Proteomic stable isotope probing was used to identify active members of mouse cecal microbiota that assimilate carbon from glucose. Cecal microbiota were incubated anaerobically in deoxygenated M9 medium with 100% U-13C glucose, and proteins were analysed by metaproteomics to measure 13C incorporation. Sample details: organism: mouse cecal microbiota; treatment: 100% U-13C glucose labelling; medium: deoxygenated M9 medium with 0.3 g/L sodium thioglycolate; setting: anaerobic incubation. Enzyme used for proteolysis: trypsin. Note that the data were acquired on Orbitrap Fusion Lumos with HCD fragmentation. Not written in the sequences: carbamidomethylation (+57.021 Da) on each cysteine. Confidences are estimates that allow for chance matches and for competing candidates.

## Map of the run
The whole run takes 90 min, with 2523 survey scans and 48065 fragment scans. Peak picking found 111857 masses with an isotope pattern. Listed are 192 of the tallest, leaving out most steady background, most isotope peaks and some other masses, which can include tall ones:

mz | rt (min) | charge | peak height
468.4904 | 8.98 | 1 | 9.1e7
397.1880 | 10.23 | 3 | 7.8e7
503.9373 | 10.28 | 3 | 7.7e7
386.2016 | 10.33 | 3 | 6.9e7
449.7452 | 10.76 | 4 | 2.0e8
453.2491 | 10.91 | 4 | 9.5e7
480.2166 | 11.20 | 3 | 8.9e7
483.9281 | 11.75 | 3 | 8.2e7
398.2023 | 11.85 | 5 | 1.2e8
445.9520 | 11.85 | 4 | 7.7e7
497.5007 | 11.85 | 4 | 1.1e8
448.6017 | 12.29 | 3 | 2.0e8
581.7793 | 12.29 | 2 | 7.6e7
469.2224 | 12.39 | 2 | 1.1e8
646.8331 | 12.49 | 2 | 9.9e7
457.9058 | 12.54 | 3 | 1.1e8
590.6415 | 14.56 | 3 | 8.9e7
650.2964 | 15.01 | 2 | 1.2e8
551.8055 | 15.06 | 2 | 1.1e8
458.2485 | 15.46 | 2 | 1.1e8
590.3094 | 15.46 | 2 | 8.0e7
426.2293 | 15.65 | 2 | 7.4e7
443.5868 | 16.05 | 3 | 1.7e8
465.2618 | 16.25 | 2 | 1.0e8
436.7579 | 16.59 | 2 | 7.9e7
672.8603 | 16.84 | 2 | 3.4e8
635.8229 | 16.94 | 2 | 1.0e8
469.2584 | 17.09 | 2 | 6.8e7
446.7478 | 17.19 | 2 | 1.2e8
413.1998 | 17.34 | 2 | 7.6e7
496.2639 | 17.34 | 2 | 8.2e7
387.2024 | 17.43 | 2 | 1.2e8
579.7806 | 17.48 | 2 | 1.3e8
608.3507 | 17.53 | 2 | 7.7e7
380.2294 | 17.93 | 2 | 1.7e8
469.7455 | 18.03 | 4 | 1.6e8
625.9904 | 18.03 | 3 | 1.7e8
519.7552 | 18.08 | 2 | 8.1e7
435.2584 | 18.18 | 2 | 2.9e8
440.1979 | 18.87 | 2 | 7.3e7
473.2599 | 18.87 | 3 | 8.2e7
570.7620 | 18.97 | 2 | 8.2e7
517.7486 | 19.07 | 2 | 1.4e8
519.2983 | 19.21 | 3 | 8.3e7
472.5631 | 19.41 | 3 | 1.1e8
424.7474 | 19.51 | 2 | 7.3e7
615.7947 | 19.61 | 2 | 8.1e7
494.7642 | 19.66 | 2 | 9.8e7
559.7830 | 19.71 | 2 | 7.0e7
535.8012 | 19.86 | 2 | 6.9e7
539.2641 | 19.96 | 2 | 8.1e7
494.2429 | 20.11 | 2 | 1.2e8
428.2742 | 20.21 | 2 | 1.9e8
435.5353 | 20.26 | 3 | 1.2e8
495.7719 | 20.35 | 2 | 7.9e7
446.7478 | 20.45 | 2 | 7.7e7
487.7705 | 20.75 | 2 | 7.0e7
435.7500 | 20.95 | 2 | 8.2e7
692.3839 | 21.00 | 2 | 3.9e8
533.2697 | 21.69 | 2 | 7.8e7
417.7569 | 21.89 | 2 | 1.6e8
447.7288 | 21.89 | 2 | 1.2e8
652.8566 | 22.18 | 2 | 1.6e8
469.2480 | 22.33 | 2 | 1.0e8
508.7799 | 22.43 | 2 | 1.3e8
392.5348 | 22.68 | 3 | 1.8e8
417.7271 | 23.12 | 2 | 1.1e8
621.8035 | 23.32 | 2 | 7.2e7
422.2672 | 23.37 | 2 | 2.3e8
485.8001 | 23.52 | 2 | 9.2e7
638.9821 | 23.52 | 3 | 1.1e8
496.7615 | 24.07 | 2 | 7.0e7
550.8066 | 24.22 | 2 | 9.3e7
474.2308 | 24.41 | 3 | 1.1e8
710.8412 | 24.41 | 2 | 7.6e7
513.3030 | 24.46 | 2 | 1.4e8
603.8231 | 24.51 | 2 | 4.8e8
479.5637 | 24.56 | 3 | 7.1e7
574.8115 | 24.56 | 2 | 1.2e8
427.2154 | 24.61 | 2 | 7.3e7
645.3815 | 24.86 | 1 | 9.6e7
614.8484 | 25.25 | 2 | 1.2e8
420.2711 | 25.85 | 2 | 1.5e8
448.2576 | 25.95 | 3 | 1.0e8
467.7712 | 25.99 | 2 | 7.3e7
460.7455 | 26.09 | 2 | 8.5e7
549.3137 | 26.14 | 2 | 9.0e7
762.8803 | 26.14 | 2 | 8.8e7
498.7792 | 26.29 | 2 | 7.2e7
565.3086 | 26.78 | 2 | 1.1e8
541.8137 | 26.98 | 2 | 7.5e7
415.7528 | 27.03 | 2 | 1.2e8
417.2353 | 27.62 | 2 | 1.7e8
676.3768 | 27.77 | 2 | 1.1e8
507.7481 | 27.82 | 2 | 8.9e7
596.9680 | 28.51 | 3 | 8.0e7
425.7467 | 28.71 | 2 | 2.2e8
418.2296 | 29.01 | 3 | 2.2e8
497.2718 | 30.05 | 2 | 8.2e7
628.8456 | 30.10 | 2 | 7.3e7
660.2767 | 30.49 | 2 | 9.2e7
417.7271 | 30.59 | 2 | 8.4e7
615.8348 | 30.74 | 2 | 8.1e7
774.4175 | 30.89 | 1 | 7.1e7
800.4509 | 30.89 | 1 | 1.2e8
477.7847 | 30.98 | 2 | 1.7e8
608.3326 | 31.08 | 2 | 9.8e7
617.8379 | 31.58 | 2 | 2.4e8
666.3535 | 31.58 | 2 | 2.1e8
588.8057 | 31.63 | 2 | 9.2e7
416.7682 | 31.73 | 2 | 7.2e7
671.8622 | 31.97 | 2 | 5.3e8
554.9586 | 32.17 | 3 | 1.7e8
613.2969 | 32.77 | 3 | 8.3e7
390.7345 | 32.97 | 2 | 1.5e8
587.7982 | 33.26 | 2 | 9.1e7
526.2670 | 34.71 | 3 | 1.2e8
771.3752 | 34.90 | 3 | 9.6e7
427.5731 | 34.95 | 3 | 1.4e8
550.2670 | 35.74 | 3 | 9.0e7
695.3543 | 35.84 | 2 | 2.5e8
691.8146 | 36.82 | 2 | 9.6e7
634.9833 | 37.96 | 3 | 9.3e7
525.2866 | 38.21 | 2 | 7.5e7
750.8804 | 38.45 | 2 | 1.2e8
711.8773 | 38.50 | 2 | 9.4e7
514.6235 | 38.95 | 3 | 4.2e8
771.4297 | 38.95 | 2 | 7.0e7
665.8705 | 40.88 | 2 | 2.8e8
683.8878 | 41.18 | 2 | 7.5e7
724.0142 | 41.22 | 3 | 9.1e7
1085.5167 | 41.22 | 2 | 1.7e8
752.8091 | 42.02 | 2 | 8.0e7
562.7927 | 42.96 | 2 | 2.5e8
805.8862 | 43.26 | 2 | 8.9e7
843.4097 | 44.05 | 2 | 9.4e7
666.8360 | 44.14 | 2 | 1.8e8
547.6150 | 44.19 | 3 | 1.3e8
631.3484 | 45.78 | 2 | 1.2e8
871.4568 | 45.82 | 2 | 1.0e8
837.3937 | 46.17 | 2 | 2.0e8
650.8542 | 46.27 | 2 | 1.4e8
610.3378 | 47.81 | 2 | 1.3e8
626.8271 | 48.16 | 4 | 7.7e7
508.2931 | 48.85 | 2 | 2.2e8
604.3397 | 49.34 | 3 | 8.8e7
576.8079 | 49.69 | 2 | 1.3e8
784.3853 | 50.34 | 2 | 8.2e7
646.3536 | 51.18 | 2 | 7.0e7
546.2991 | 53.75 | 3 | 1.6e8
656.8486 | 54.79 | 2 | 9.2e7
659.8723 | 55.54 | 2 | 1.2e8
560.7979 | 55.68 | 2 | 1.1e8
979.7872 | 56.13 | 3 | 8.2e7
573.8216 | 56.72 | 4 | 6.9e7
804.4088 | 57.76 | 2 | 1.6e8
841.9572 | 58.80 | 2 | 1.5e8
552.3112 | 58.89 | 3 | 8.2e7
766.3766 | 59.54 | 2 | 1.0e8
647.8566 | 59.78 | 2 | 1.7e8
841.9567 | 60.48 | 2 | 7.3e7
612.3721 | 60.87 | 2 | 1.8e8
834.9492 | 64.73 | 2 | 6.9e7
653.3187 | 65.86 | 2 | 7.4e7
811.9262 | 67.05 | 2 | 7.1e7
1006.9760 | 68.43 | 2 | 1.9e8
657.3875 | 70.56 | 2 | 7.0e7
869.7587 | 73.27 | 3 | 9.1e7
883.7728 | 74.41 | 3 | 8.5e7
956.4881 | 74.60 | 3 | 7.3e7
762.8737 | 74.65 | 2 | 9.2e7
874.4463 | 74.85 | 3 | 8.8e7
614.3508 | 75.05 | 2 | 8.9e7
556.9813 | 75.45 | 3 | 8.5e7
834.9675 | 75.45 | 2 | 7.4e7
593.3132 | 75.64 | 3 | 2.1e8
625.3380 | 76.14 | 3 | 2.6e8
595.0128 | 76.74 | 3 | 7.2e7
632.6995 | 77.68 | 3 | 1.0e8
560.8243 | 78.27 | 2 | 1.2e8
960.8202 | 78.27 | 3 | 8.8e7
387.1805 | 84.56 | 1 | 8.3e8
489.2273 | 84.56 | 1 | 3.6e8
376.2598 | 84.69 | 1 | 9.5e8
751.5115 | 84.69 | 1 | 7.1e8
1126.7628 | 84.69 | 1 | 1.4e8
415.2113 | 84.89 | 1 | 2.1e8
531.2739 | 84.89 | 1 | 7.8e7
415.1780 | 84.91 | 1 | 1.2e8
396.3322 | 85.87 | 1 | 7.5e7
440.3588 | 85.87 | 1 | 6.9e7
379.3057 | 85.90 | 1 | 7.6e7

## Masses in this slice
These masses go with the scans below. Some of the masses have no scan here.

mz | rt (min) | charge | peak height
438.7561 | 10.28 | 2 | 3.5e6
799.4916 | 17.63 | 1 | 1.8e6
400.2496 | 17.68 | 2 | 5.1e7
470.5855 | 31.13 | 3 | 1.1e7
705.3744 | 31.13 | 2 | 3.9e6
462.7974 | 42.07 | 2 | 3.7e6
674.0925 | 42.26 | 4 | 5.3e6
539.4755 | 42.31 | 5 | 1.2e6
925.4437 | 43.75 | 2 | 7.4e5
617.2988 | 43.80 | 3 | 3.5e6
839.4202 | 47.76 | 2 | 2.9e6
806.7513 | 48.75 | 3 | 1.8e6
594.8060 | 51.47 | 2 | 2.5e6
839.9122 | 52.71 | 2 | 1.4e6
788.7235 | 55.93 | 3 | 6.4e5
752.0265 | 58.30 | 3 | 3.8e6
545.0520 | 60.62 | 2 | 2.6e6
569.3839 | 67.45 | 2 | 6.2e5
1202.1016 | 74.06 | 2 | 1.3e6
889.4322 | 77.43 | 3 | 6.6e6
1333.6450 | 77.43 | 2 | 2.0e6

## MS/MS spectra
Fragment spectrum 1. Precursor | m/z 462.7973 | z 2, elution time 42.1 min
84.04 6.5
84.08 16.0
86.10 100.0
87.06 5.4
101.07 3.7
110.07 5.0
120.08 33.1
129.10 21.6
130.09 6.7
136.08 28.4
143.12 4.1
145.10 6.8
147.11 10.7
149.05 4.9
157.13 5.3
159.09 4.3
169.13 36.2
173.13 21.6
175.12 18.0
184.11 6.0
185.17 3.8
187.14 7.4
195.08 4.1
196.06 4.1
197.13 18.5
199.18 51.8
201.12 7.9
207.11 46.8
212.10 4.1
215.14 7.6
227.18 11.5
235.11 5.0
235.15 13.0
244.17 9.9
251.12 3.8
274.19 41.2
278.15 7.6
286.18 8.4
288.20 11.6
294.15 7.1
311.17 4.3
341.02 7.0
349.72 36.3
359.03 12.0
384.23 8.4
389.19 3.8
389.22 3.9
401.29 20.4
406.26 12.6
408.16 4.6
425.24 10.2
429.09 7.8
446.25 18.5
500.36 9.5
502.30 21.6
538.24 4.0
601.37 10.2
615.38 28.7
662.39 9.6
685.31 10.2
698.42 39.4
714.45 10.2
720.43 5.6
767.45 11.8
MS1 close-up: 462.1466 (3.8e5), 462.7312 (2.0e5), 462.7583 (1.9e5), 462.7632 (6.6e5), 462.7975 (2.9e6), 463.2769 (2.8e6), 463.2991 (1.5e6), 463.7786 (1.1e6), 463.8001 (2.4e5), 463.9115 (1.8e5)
Best hit: IIPVIDVR
ID confidence: almost certain, 99%
Identified fragments: 86.10 -> immonium L/I | 175.12 -> y1 | 199.18 -> a2 | 227.18 -> b2 | 274.19 -> y2 | 349.72 -> y6++ | 389.22 -> y3 | 406.26 -> y7++ | 425.24 -> internal PVID | 502.30 -> y4 | 601.37 -> y5 | 698.42 -> y6

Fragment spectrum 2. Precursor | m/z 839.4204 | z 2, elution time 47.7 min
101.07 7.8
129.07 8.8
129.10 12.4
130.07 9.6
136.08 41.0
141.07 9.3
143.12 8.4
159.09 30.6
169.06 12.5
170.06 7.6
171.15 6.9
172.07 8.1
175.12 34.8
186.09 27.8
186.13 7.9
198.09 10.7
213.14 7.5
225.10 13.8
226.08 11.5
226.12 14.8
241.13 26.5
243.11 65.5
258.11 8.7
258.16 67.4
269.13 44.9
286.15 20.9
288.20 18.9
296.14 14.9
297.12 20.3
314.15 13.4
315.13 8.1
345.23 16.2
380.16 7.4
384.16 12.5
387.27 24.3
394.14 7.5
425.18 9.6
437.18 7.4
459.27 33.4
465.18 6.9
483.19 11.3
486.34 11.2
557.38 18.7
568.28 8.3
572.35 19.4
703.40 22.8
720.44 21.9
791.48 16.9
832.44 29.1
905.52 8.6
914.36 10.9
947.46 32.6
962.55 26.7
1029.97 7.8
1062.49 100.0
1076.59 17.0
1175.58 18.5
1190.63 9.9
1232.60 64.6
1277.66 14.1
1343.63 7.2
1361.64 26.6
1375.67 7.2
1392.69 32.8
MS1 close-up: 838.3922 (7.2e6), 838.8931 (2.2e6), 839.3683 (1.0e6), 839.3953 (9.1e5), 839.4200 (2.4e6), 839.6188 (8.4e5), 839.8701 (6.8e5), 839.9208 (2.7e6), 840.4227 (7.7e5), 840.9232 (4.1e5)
Best hit: WVDSNNGNAYAVVLR
ID confidence: almost certain, 99%
Identified fragments: 136.08 -> immonium Y | 159.09 -> immonium W | 175.12 -> y1 | 258.16 -> a2 | 286.15 -> b2 | 288.20 -> y2 | 387.27 -> y3 | 486.34 -> y4 | 557.38 -> y5 | 720.44 -> y6 | 791.48 -> y7 | 905.52 -> y8 | 962.55 -> y9 | 1076.59 -> y10 | 1190.63 -> y11 | 1277.66 -> y12 | 1375.67 -> y13-NH3 | 1392.69 -> y13
Likely also present: ANGAEGIDDEMINGIR, 2+, precursor 837.89. Ions: 186.09 -> b2 | 243.11 -> b3 | 314.15 -> b4 | 345.23 -> y3 | 459.27 -> y4 | 572.35 -> y5 | 703.40 -> y6 | 832.44 -> y7 | 947.46 -> y8 | 1062.49 -> y9 | 1175.58 -> y10 | 1232.60 -> y11 | 1361.64 -> y12

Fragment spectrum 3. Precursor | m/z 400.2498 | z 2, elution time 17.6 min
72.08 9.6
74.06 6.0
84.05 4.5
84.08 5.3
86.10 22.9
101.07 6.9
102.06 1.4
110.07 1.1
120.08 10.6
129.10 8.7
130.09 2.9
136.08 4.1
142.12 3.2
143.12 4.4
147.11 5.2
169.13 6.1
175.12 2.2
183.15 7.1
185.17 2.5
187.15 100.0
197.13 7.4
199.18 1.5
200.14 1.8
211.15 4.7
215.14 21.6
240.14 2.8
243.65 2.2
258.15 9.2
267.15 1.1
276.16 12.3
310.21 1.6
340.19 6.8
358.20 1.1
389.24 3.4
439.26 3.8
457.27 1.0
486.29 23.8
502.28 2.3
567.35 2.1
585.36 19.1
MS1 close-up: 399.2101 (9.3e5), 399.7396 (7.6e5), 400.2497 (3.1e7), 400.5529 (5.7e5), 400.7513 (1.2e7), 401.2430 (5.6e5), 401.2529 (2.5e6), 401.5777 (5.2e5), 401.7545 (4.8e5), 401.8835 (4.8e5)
Best hit: TIVPIEK
ID confidence: almost certain, 99%
Identified fragments: 72.08 -> immonium V | 74.06 -> a1 | 84.05 -> immonium E-H2O | 84.08 -> immonium K-NH3 | 86.10 -> immonium L/I | 102.06 -> immonium E | 129.10 -> y1-H2O | 130.09 -> y1-NH3 | 147.11 -> y1 | 183.15 -> internal PI-CO | 187.15 -> a2 | 197.13 -> b2-H2O | 211.15 -> internal PI | 215.14 -> b2 | 243.65 -> y4++ | 258.15 -> y2-H2O | 276.16 -> y2 | 310.21 -> internal IVP | 340.19 -> internal PIE | 389.24 -> y3 | 439.26 -> internal VPIE | 486.29 -> y4 | 567.35 -> y5-H2O | 585.36 -> y5

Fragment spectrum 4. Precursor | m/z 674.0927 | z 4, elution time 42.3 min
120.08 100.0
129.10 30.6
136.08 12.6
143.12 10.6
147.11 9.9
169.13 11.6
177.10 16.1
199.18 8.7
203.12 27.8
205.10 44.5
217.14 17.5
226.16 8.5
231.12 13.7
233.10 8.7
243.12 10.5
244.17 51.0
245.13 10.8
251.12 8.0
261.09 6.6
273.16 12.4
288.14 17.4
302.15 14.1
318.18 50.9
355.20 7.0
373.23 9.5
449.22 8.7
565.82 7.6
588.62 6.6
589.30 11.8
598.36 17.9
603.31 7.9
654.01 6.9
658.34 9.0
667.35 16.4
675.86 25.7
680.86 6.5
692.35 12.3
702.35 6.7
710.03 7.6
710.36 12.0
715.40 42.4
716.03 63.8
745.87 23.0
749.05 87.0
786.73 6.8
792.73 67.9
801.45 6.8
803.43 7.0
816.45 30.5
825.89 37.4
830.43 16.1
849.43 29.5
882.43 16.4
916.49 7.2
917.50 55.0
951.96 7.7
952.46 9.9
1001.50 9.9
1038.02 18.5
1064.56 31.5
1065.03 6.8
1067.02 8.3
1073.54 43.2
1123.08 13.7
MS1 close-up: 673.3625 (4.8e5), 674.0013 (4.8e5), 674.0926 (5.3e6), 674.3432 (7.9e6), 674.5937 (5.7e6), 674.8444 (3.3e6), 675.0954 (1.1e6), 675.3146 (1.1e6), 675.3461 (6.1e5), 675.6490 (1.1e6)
Best hit: FGLMVADENDKITEFQEKPKEPK
ID confidence: almost certain, 99%
Identified fragments: 120.08 -> immonium F | 129.10 -> y1-H2O | 147.11 -> y1 | 177.10 -> a2 | 203.12 -> internal MV-CO | 205.10 -> b2 | 217.14 -> internal LM-CO | 226.16 -> y2-H2O | 231.12 -> internal MV | 244.17 -> y2 | 245.13 -> internal LM | 302.15 -> internal GLM | 318.18 -> b3 | 355.20 -> y3-H2O | 449.22 -> b4 | 565.82 -> y9++ | 598.36 -> y5 | 654.01 -> y16+++ | 680.86 -> y11++ | 692.35 -> y17+++ | 716.03 -> y18+++ | 749.05 -> y19+++ | 792.73 -> y20+++ | 801.45 -> y13++ | 830.43 -> y21+++ | 849.43 -> y22+++ | 1038.02 -> y17++ | 1065.03 -> y18-NH3++ | 1073.54 -> y18++ | 1123.08 -> y19++

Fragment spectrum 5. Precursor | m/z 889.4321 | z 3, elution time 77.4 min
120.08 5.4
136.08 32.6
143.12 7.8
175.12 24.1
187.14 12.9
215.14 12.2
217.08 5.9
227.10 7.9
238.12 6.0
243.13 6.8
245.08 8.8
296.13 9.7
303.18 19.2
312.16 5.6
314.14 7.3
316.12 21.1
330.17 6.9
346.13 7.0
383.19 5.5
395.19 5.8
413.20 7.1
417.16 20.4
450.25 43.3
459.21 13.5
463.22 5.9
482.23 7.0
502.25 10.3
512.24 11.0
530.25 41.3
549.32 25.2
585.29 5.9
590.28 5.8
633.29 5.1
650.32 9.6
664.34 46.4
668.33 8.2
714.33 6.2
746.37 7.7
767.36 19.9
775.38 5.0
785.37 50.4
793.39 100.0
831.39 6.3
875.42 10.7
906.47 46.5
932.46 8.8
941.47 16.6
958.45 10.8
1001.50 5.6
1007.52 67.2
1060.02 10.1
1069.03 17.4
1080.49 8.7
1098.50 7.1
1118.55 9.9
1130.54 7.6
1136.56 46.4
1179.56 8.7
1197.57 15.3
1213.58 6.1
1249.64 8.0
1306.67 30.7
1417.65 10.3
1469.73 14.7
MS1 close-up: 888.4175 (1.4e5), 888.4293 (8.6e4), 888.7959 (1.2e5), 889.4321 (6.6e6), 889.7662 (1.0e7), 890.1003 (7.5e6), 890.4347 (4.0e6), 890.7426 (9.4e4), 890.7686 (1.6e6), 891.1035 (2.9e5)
Best hit: LTDEAP[Oxidation]AAPESVYGLETIEDVFQR
ID confidence: more likely than not, 75%
Identified fragments: 120.08 -> immonium F | 136.08 -> immonium Y | 175.12 -> y1 | 187.14 -> a2 | 215.14 -> b2 | 217.08 -> internal TD | 227.10 -> internal PE | 243.13 -> internal LE | 245.08 -> internal DE | 296.13 -> internal EAP[Oxidation]-H2O | 303.18 -> y2 | 312.16 -> b3-H2O | 314.14 -> internal EAP[Oxidation] | 316.12 -> internal DEA | 330.17 -> b3 | 346.13 -> internal TDE | 413.20 -> internal PESV | 417.16 -> internal TDEA | 450.25 -> y3 | 459.21 -> b4 | 463.22 -> internal YGLE | 482.23 -> internal P[Oxidation]AAPE | 502.25 -> a5 | 512.24 -> b5-H2O | 530.25 -> b5 | 549.32 -> y4 | 633.29 -> internal PESVYG | 664.34 -> y5 | 714.33 -> b7 | 767.36 -> b8-H2O | 775.38 -> y6-H2O | 785.37 -> b8 | 793.39 -> y6 | 906.47 -> y7 | 932.46 -> y16-H2O++ | 941.47 -> y16++ | 1007.52 -> y8 | 1060.02 -> y19-H2O++ | 1069.03 -> y19++ | 1080.49 -> b11-H2O | 1098.50 -> b11 | 1118.55 -> y9-H2O | 1136.56 -> y9 | 1179.56 -> b12-H2O | 1197.57 -> b12 | 1249.64 -> y10 | 1306.67 -> y11 | 1417.65 -> b14 | 1469.73 -> y12

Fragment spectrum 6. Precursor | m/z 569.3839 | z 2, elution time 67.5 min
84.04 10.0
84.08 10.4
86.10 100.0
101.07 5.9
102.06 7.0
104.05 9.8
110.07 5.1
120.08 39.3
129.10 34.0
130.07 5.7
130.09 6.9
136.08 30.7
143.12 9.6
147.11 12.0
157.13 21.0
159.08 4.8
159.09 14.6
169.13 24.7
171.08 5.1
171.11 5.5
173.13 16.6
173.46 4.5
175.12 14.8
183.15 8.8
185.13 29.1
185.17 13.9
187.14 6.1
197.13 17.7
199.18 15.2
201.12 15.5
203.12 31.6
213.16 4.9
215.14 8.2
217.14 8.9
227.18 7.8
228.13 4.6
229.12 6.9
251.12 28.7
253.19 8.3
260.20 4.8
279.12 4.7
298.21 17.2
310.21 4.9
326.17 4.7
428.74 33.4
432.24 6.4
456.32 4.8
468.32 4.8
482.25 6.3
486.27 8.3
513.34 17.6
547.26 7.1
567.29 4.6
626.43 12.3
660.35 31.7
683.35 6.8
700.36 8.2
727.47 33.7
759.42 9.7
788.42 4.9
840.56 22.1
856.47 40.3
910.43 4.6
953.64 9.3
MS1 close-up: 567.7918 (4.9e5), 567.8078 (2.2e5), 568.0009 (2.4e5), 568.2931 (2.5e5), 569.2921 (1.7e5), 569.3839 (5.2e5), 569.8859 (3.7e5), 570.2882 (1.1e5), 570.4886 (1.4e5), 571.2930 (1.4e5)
Best hit: IAILTLGPVLK
ID confidence: almost certain, 99%
Identified fragments: 84.08 -> immonium K-NH3 | 86.10 -> immonium L/I | 129.10 -> y1-H2O | 130.09 -> y1-NH3 | 147.11 -> y1 | 157.13 -> a2 | 185.13 -> b2 | 260.20 -> y2 | 298.21 -> b3 | 310.21 -> internal PVL | 456.32 -> y4 | 468.32 -> y9-H2O++ | 513.34 -> y5 | 626.43 -> y6 | 727.47 -> y7 | 840.56 -> y8 | 953.64 -> y9

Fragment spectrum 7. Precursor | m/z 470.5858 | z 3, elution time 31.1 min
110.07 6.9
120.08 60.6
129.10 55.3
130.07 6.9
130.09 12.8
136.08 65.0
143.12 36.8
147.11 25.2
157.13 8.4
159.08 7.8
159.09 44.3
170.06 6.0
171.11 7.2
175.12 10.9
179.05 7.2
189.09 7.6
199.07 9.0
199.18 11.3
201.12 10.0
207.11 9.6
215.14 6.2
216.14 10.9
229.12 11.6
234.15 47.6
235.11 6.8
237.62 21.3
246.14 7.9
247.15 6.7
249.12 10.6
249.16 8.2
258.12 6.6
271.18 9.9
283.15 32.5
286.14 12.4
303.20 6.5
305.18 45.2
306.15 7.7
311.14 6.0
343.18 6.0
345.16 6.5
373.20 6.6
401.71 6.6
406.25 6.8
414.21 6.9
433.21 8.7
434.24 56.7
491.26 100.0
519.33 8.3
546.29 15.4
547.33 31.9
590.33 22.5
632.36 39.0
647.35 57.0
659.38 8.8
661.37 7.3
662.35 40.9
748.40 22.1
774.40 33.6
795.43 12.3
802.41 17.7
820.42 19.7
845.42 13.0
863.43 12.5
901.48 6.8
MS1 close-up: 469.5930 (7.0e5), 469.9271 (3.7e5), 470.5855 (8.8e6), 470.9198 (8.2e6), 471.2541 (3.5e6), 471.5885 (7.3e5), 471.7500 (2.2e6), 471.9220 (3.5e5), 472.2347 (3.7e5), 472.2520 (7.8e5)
Best hit: KAAYLDTGVWASK
ID confidence: almost certain, 99%
Identified fragments: 129.10 -> y1-H2O | 130.09 -> y1-NH3 | 136.08 -> immonium Y | 147.11 -> y1 | 159.08 -> internal TG | 159.09 -> immonium W | 201.12 -> internal LD-CO | 207.11 -> internal AY-CO | 216.14 -> y2-H2O | 229.12 -> internal LD | 234.15 -> y2 | 235.11 -> internal AY | 237.62 -> y4-NH3++ | 246.14 -> y4++ | 258.12 -> internal WA | 271.18 -> b3 | 305.18 -> y3 | 306.15 -> internal AAY | 343.18 -> internal GVW | 345.16 -> internal WAS | 373.20 -> b7-H2O++ | 401.71 -> b8-H2O++ | 406.25 -> a4 | 414.21 -> internal GVWA | 434.24 -> b4 | 491.26 -> y4 | 519.33 -> a5 | 547.33 -> b5 | 590.33 -> y5 | 647.35 -> y6 | 662.35 -> b6 | 748.40 -> y7 | 802.41 -> b8-H2O | 820.42 -> b8 | 845.42 -> y8-H2O | 863.43 -> y8 | 901.48 -> b9-H2O

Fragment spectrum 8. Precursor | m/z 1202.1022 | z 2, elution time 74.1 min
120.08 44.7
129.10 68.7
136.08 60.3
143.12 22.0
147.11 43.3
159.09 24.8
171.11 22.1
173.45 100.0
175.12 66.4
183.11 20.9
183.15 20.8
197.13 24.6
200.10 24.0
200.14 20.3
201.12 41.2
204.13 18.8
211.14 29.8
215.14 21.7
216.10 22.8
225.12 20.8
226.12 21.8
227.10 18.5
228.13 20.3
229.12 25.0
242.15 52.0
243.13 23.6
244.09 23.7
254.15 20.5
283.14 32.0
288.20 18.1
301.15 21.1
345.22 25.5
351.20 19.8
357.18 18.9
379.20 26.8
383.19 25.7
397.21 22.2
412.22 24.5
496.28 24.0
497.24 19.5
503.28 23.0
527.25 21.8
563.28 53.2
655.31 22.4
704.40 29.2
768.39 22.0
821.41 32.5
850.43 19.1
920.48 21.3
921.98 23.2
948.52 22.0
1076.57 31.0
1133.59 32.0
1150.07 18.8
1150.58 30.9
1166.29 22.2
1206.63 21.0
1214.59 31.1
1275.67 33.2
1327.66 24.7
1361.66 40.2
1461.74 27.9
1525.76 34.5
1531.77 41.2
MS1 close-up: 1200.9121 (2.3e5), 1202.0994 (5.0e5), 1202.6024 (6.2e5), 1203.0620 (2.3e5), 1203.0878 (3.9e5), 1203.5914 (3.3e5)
Best hit: VNSLSQPTDWAAGQMISSEIIR
ID confidence: highly likely, 90%
Identified fragments: 159.09 -> immonium W | 175.12 -> y1 | 283.14 -> b3-H2O | 288.20 -> y2 | 301.15 -> b3 | 397.21 -> b4-NH3 | 704.40 -> y6 | 948.52 -> y8 | 1076.57 -> y9 | 1133.59 -> y10 | 1275.67 -> y12 | 1461.74 -> y13

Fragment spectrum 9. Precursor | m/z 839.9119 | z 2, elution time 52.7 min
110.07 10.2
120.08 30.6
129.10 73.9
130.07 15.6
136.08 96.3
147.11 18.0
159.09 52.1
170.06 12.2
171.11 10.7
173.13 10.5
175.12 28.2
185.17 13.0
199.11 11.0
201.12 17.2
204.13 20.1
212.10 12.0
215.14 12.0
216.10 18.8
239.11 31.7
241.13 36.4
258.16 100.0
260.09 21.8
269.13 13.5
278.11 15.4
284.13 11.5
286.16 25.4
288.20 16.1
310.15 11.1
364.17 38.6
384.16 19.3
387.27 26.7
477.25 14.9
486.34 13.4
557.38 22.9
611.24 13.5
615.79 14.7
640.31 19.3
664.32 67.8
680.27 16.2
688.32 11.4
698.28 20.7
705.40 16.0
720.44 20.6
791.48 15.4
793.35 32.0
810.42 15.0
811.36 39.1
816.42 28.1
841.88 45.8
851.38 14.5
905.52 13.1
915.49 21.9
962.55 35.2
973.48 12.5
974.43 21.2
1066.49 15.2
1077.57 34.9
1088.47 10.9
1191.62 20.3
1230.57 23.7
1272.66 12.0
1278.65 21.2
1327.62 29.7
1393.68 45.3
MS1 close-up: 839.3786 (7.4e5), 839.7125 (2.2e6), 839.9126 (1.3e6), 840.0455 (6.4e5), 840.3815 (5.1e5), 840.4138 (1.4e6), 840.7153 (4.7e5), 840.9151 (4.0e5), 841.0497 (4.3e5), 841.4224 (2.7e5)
Against scan 2, the neutral mass is about 0.98 Da heavier. The peaks in common include that scan's y2, y3, y4, y5, y6, y7, y8 and y9. Moved by the same mass: scan 2's y10 to 1077.57, y11 to 1191.62, y12 to 1278.65, y13 to 1393.68.
Best hit: WVDSNN[Deamidated]GNAYAVVLR
ID confidence: almost certain, 99%
Identified fragments: 136.08 -> immonium Y | 159.09 -> immonium W | 175.12 -> y1 | 258.16 -> a2 | 286.16 -> b2 | 288.20 -> y2 | 387.27 -> y3 | 486.34 -> y4 | 557.38 -> y5 | 720.44 -> y6 | 791.48 -> y7 | 905.52 -> y8 | 962.55 -> y9 | 1077.57 -> y10 | 1191.62 -> y11 | 1278.65 -> y12 | 1393.68 -> y13

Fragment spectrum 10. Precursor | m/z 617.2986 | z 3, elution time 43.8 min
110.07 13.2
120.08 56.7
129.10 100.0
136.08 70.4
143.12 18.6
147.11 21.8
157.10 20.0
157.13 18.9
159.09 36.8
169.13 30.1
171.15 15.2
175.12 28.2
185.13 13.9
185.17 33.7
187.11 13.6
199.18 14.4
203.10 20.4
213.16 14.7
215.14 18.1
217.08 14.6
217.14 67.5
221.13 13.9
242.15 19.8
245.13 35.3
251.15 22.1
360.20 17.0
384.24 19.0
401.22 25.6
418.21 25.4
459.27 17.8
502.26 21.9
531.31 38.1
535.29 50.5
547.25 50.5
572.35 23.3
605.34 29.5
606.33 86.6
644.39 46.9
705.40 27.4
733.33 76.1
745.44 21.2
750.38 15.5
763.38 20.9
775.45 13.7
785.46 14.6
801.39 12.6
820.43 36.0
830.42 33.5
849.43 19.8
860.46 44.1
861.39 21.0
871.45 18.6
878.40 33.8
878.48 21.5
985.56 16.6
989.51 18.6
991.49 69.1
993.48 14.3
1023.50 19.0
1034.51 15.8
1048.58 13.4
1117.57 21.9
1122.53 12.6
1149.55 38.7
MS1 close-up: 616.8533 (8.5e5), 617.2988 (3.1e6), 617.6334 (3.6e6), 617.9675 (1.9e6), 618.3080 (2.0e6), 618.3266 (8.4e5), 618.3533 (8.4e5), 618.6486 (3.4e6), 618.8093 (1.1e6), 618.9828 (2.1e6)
Best hit: RNIFLTDEQWENER
ID confidence: almost certain, 99%
Identified fragments: 120.08 -> immonium F | 159.09 -> immonium W | 175.12 -> y1 | 384.24 -> b3 | 418.21 -> y3 | 531.31 -> b4 | 547.25 -> y4 | 644.39 -> b5 | 733.33 -> y5 | 745.44 -> b6 | 860.46 -> b7 | 861.39 -> y6 | 989.51 -> b8 | 1117.57 -> b9

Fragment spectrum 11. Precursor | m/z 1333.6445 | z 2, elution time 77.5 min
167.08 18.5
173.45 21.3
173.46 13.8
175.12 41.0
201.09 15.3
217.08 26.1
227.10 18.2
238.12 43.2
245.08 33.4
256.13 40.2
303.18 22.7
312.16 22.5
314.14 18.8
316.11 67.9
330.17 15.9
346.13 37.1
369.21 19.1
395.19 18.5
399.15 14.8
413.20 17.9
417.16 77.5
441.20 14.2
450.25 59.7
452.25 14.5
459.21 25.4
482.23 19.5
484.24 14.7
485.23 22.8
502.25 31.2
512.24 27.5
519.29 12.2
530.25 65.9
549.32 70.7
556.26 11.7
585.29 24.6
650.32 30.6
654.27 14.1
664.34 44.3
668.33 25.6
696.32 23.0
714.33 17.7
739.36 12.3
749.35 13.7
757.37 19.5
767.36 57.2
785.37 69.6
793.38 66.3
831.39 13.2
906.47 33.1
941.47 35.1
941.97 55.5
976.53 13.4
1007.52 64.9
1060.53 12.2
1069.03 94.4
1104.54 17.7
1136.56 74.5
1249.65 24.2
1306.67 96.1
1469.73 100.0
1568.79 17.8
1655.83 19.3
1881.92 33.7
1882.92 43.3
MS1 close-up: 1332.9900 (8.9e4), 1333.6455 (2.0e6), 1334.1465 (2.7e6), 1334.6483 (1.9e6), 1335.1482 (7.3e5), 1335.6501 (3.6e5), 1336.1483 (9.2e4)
Best hit: LTDEAP[Oxidation]AAPESVYGLETIEDVFQR
ID confidence: more likely than not, 75%
Identified fragments: 175.12 -> y1 | 201.09 -> internal EA | 217.08 -> internal TD | 227.10 -> internal PE | 245.08 -> internal DE | 256.13 -> internal AP[Oxidation]A | 303.18 -> y2 | 312.16 -> b3-H2O | 314.14 -> internal EAP[Oxidation] | 316.11 -> internal DEA | 330.17 -> b3 | 346.13 -> internal TDE | 413.20 -> internal PESV | 417.16 -> internal TDEA | 441.20 -> b4-H2O | 450.25 -> y3 | 459.21 -> b4 | 482.23 -> internal P[Oxidation]AAPE | 502.25 -> a5 | 512.24 -> b5-H2O | 530.25 -> b5 | 549.32 -> y4 | 664.34 -> y5 | 696.32 -> b7-H2O | 714.33 -> b7 | 757.37 -> a8 | 767.36 -> b8-H2O | 785.37 -> b8 | 793.38 -> y6 | 906.47 -> y7 | 941.47 -> y16++ | 941.97 -> y16++ isotope | 1007.52 -> y8 | 1069.03 -> y19++ | 1104.54 -> y20++ | 1136.56 -> y9 | 1249.65 -> y10 | 1306.67 -> y11 | 1469.73 -> y12 | 1568.79 -> y13 | 1655.83 -> y14 | 1881.92 -> y16 | 1882.92 -> y16 isotope

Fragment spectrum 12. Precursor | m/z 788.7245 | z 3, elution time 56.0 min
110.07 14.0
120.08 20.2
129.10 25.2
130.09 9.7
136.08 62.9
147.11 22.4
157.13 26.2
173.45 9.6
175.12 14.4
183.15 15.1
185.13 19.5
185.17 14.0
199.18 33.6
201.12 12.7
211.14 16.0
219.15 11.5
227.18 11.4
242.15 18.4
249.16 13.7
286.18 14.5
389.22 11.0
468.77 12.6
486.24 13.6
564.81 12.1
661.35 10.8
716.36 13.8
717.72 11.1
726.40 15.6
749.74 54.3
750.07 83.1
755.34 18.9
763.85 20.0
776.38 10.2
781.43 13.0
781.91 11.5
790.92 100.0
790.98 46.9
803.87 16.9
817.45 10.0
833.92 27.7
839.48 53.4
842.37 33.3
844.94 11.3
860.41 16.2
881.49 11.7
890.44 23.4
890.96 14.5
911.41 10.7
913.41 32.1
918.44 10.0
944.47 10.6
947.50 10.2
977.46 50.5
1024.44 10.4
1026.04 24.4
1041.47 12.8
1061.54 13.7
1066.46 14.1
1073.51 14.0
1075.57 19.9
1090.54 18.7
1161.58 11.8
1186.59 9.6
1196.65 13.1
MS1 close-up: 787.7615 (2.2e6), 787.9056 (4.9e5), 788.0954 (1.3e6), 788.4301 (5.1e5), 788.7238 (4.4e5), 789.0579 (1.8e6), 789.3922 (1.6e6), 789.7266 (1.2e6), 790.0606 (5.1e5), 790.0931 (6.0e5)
Best hit: AITPLADGETYAAISNDGQSIEK
ID confidence: highly likely, 90%
Identified fragments: 129.10 -> y1-H2O | 130.09 -> y1-NH3 | 136.08 -> immonium Y | 147.11 -> y1 | 157.13 -> a2 | 185.13 -> b2 | 286.18 -> b3 | 661.35 -> y6 | 776.38 -> y7 | 977.46 -> y9 | 1073.51 -> y10-NH3 | 1090.54 -> y10 | 1161.58 -> y11
Likely also present: LYGGVHVLPPYQQASGSDWYK, 3+, precursor 789.06. Ions: 726.40 -> b7 | 755.34 -> y6 | 839.48 -> b8 | 842.37 -> y7 | 913.41 -> y8 | 1041.47 -> y9 | 1196.65 -> b11

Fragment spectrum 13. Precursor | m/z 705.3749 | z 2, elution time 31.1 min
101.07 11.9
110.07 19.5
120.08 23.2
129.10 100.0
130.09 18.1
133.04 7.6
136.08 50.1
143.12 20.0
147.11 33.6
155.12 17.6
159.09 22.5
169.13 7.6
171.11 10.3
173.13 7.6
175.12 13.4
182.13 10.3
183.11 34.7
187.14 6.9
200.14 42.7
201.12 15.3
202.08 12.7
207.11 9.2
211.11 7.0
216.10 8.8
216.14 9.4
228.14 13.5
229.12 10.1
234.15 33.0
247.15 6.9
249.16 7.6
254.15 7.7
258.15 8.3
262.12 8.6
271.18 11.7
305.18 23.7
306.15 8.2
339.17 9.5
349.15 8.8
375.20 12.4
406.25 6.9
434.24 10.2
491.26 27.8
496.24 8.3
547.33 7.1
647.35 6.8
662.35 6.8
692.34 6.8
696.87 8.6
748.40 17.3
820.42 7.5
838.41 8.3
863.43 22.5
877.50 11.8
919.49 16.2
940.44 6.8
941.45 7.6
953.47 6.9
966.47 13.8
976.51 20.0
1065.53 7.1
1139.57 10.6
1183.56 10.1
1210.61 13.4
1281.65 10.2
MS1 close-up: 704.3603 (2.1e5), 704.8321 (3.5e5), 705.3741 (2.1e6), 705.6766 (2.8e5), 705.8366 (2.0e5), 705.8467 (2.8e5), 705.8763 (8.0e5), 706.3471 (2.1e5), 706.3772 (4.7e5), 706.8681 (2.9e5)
The same neutral mass as scan 7, at another charge and at about the same time. Recurring here: scan 7's b8, y1, y2, y3, y4, y6, y7 and y8.
Best hit: KAAYLDTGVWASK
ID confidence: almost certain, 99%
Identified fragments: 129.10 -> y1-H2O | 130.09 -> y1-NH3 | 136.08 -> immonium Y | 147.11 -> y1 | 159.09 -> immonium W | 182.13 -> b2-H2O | 183.11 -> b2-NH3 | 200.14 -> b2 | 201.12 -> internal LD-CO | 216.14 -> y2-H2O | 229.12 -> internal LD | 234.15 -> y2 | 254.15 -> b3-NH3 | 258.15 -> internal TGV | 271.18 -> b3 | 305.18 -> y3 | 306.15 -> internal AAY | 406.25 -> a4 | 434.24 -> b4 | 491.26 -> y4 | 547.33 -> b5 | 647.35 -> y6 | 662.35 -> b6 | 696.87 -> p-NH3++ | 748.40 -> y7 | 820.42 -> b8 | 863.43 -> y8 | 919.49 -> b9 | 976.51 -> y9 | 1139.57 -> y10 | 1210.61 -> y11 | 1281.65 -> y12

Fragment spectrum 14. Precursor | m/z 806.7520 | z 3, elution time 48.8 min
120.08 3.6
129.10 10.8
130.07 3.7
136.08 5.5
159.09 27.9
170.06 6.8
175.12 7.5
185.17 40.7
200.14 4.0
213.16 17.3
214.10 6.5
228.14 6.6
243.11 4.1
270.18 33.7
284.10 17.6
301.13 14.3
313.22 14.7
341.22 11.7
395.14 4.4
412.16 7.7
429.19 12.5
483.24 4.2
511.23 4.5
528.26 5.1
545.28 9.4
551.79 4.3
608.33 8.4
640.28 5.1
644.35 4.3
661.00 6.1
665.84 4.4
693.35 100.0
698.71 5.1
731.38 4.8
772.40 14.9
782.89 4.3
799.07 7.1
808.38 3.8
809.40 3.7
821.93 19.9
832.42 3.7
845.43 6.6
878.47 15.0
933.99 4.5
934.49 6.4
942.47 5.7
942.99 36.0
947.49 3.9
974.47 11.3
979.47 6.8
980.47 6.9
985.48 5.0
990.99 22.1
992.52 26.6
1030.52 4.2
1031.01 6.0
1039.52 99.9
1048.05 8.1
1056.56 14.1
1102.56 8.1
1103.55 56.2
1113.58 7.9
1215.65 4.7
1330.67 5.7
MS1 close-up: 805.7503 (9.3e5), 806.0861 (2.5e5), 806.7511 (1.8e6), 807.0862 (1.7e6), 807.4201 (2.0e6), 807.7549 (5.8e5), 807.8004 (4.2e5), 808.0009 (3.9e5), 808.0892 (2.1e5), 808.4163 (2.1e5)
Best hit: unidentified

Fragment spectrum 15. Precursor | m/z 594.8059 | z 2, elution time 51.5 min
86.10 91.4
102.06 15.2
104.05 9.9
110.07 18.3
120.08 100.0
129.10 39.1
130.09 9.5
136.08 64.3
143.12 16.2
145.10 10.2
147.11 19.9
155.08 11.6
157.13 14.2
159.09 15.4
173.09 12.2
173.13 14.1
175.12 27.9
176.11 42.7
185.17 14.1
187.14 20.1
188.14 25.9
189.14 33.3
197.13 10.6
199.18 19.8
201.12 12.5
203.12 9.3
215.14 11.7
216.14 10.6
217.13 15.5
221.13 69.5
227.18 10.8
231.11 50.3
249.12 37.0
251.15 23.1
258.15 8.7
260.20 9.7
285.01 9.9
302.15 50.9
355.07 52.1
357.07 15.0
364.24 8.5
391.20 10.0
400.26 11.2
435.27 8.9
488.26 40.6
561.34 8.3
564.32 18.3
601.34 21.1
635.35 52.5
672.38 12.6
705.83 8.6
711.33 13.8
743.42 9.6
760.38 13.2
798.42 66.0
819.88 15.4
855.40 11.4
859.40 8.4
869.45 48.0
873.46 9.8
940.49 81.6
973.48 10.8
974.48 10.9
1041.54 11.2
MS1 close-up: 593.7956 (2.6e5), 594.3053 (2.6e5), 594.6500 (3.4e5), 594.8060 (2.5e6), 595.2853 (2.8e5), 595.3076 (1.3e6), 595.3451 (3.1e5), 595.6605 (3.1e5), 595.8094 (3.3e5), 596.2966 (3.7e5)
Best hit: FTAAYAEFIR
ID confidence: almost certain, 99%
Identified fragments: 86.10 -> immonium L/I | 102.06 -> immonium E | 120.08 -> immonium F | 136.08 -> immonium Y | 145.10 -> internal TA-CO | 155.08 -> internal TA-H2O | 173.09 -> internal TA | 175.12 -> y1 | 221.13 -> a2 | 231.11 -> b2-H2O | 249.12 -> b2 | 302.15 -> b3-H2O | 391.20 -> b4 | 435.27 -> y3 | 564.32 -> y4 | 635.35 -> y5 | 798.42 -> y6 | 869.45 -> y7 | 940.49 -> y8 | 1041.54 -> y9

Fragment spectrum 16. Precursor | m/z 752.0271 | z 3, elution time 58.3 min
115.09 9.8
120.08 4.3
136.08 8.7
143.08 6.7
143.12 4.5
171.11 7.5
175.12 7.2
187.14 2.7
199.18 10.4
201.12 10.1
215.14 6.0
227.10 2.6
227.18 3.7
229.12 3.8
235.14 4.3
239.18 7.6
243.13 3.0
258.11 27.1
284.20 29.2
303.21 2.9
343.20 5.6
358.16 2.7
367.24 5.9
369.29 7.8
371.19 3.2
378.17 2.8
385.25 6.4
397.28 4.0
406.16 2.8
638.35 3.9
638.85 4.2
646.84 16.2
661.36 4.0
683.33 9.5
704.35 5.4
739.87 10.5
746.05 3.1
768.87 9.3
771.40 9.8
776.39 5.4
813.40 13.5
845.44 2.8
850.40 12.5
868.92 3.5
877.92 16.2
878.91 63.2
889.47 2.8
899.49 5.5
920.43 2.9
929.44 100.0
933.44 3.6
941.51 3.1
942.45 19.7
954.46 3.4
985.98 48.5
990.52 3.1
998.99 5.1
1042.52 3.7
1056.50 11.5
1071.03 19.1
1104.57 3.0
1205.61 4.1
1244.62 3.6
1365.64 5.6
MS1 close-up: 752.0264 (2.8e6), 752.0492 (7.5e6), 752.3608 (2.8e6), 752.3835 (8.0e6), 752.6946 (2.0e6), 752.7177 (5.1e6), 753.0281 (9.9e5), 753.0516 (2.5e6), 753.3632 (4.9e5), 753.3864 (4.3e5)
Best hit: not identified

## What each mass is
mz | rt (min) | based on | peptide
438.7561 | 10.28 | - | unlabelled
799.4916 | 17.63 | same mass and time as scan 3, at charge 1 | TIVPIEK
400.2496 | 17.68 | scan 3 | TIVPIEK
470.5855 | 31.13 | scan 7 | KAAYLDTGVWASK
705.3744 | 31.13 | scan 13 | KAAYLDTGVWASK
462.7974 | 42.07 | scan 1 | IIPVIDVR
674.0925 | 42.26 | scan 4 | FGLMVADENDKITEFQEKPKEPK
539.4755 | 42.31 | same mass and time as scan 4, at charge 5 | FGLMVADENDKITEFQEKPKEPK
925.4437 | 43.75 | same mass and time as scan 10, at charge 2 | RNIFLTDEQWENER
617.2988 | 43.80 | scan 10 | RNIFLTDEQWENER
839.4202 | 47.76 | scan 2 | WVDSNNGNAYAVVLR
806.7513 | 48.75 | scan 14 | unlabelled
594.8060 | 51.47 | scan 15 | FTAAYAEFIR
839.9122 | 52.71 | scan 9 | WVDSNN[Deamidated]GNAYAVVLR
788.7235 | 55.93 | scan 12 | AITPLADGETYAAISNDGQSIEK
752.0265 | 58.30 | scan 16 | unlabelled
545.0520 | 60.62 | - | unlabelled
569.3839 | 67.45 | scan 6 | IAILTLGPVLK
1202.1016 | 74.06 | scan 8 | VNSLSQPTDWAAGQMISSEIIR
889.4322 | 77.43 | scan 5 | LTDEAP[Oxidation]AAPESVYGLETIEDVFQR (uncertain)
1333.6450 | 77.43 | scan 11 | LTDEAP[Oxidation]AAPESVYGLETIEDVFQR (uncertain)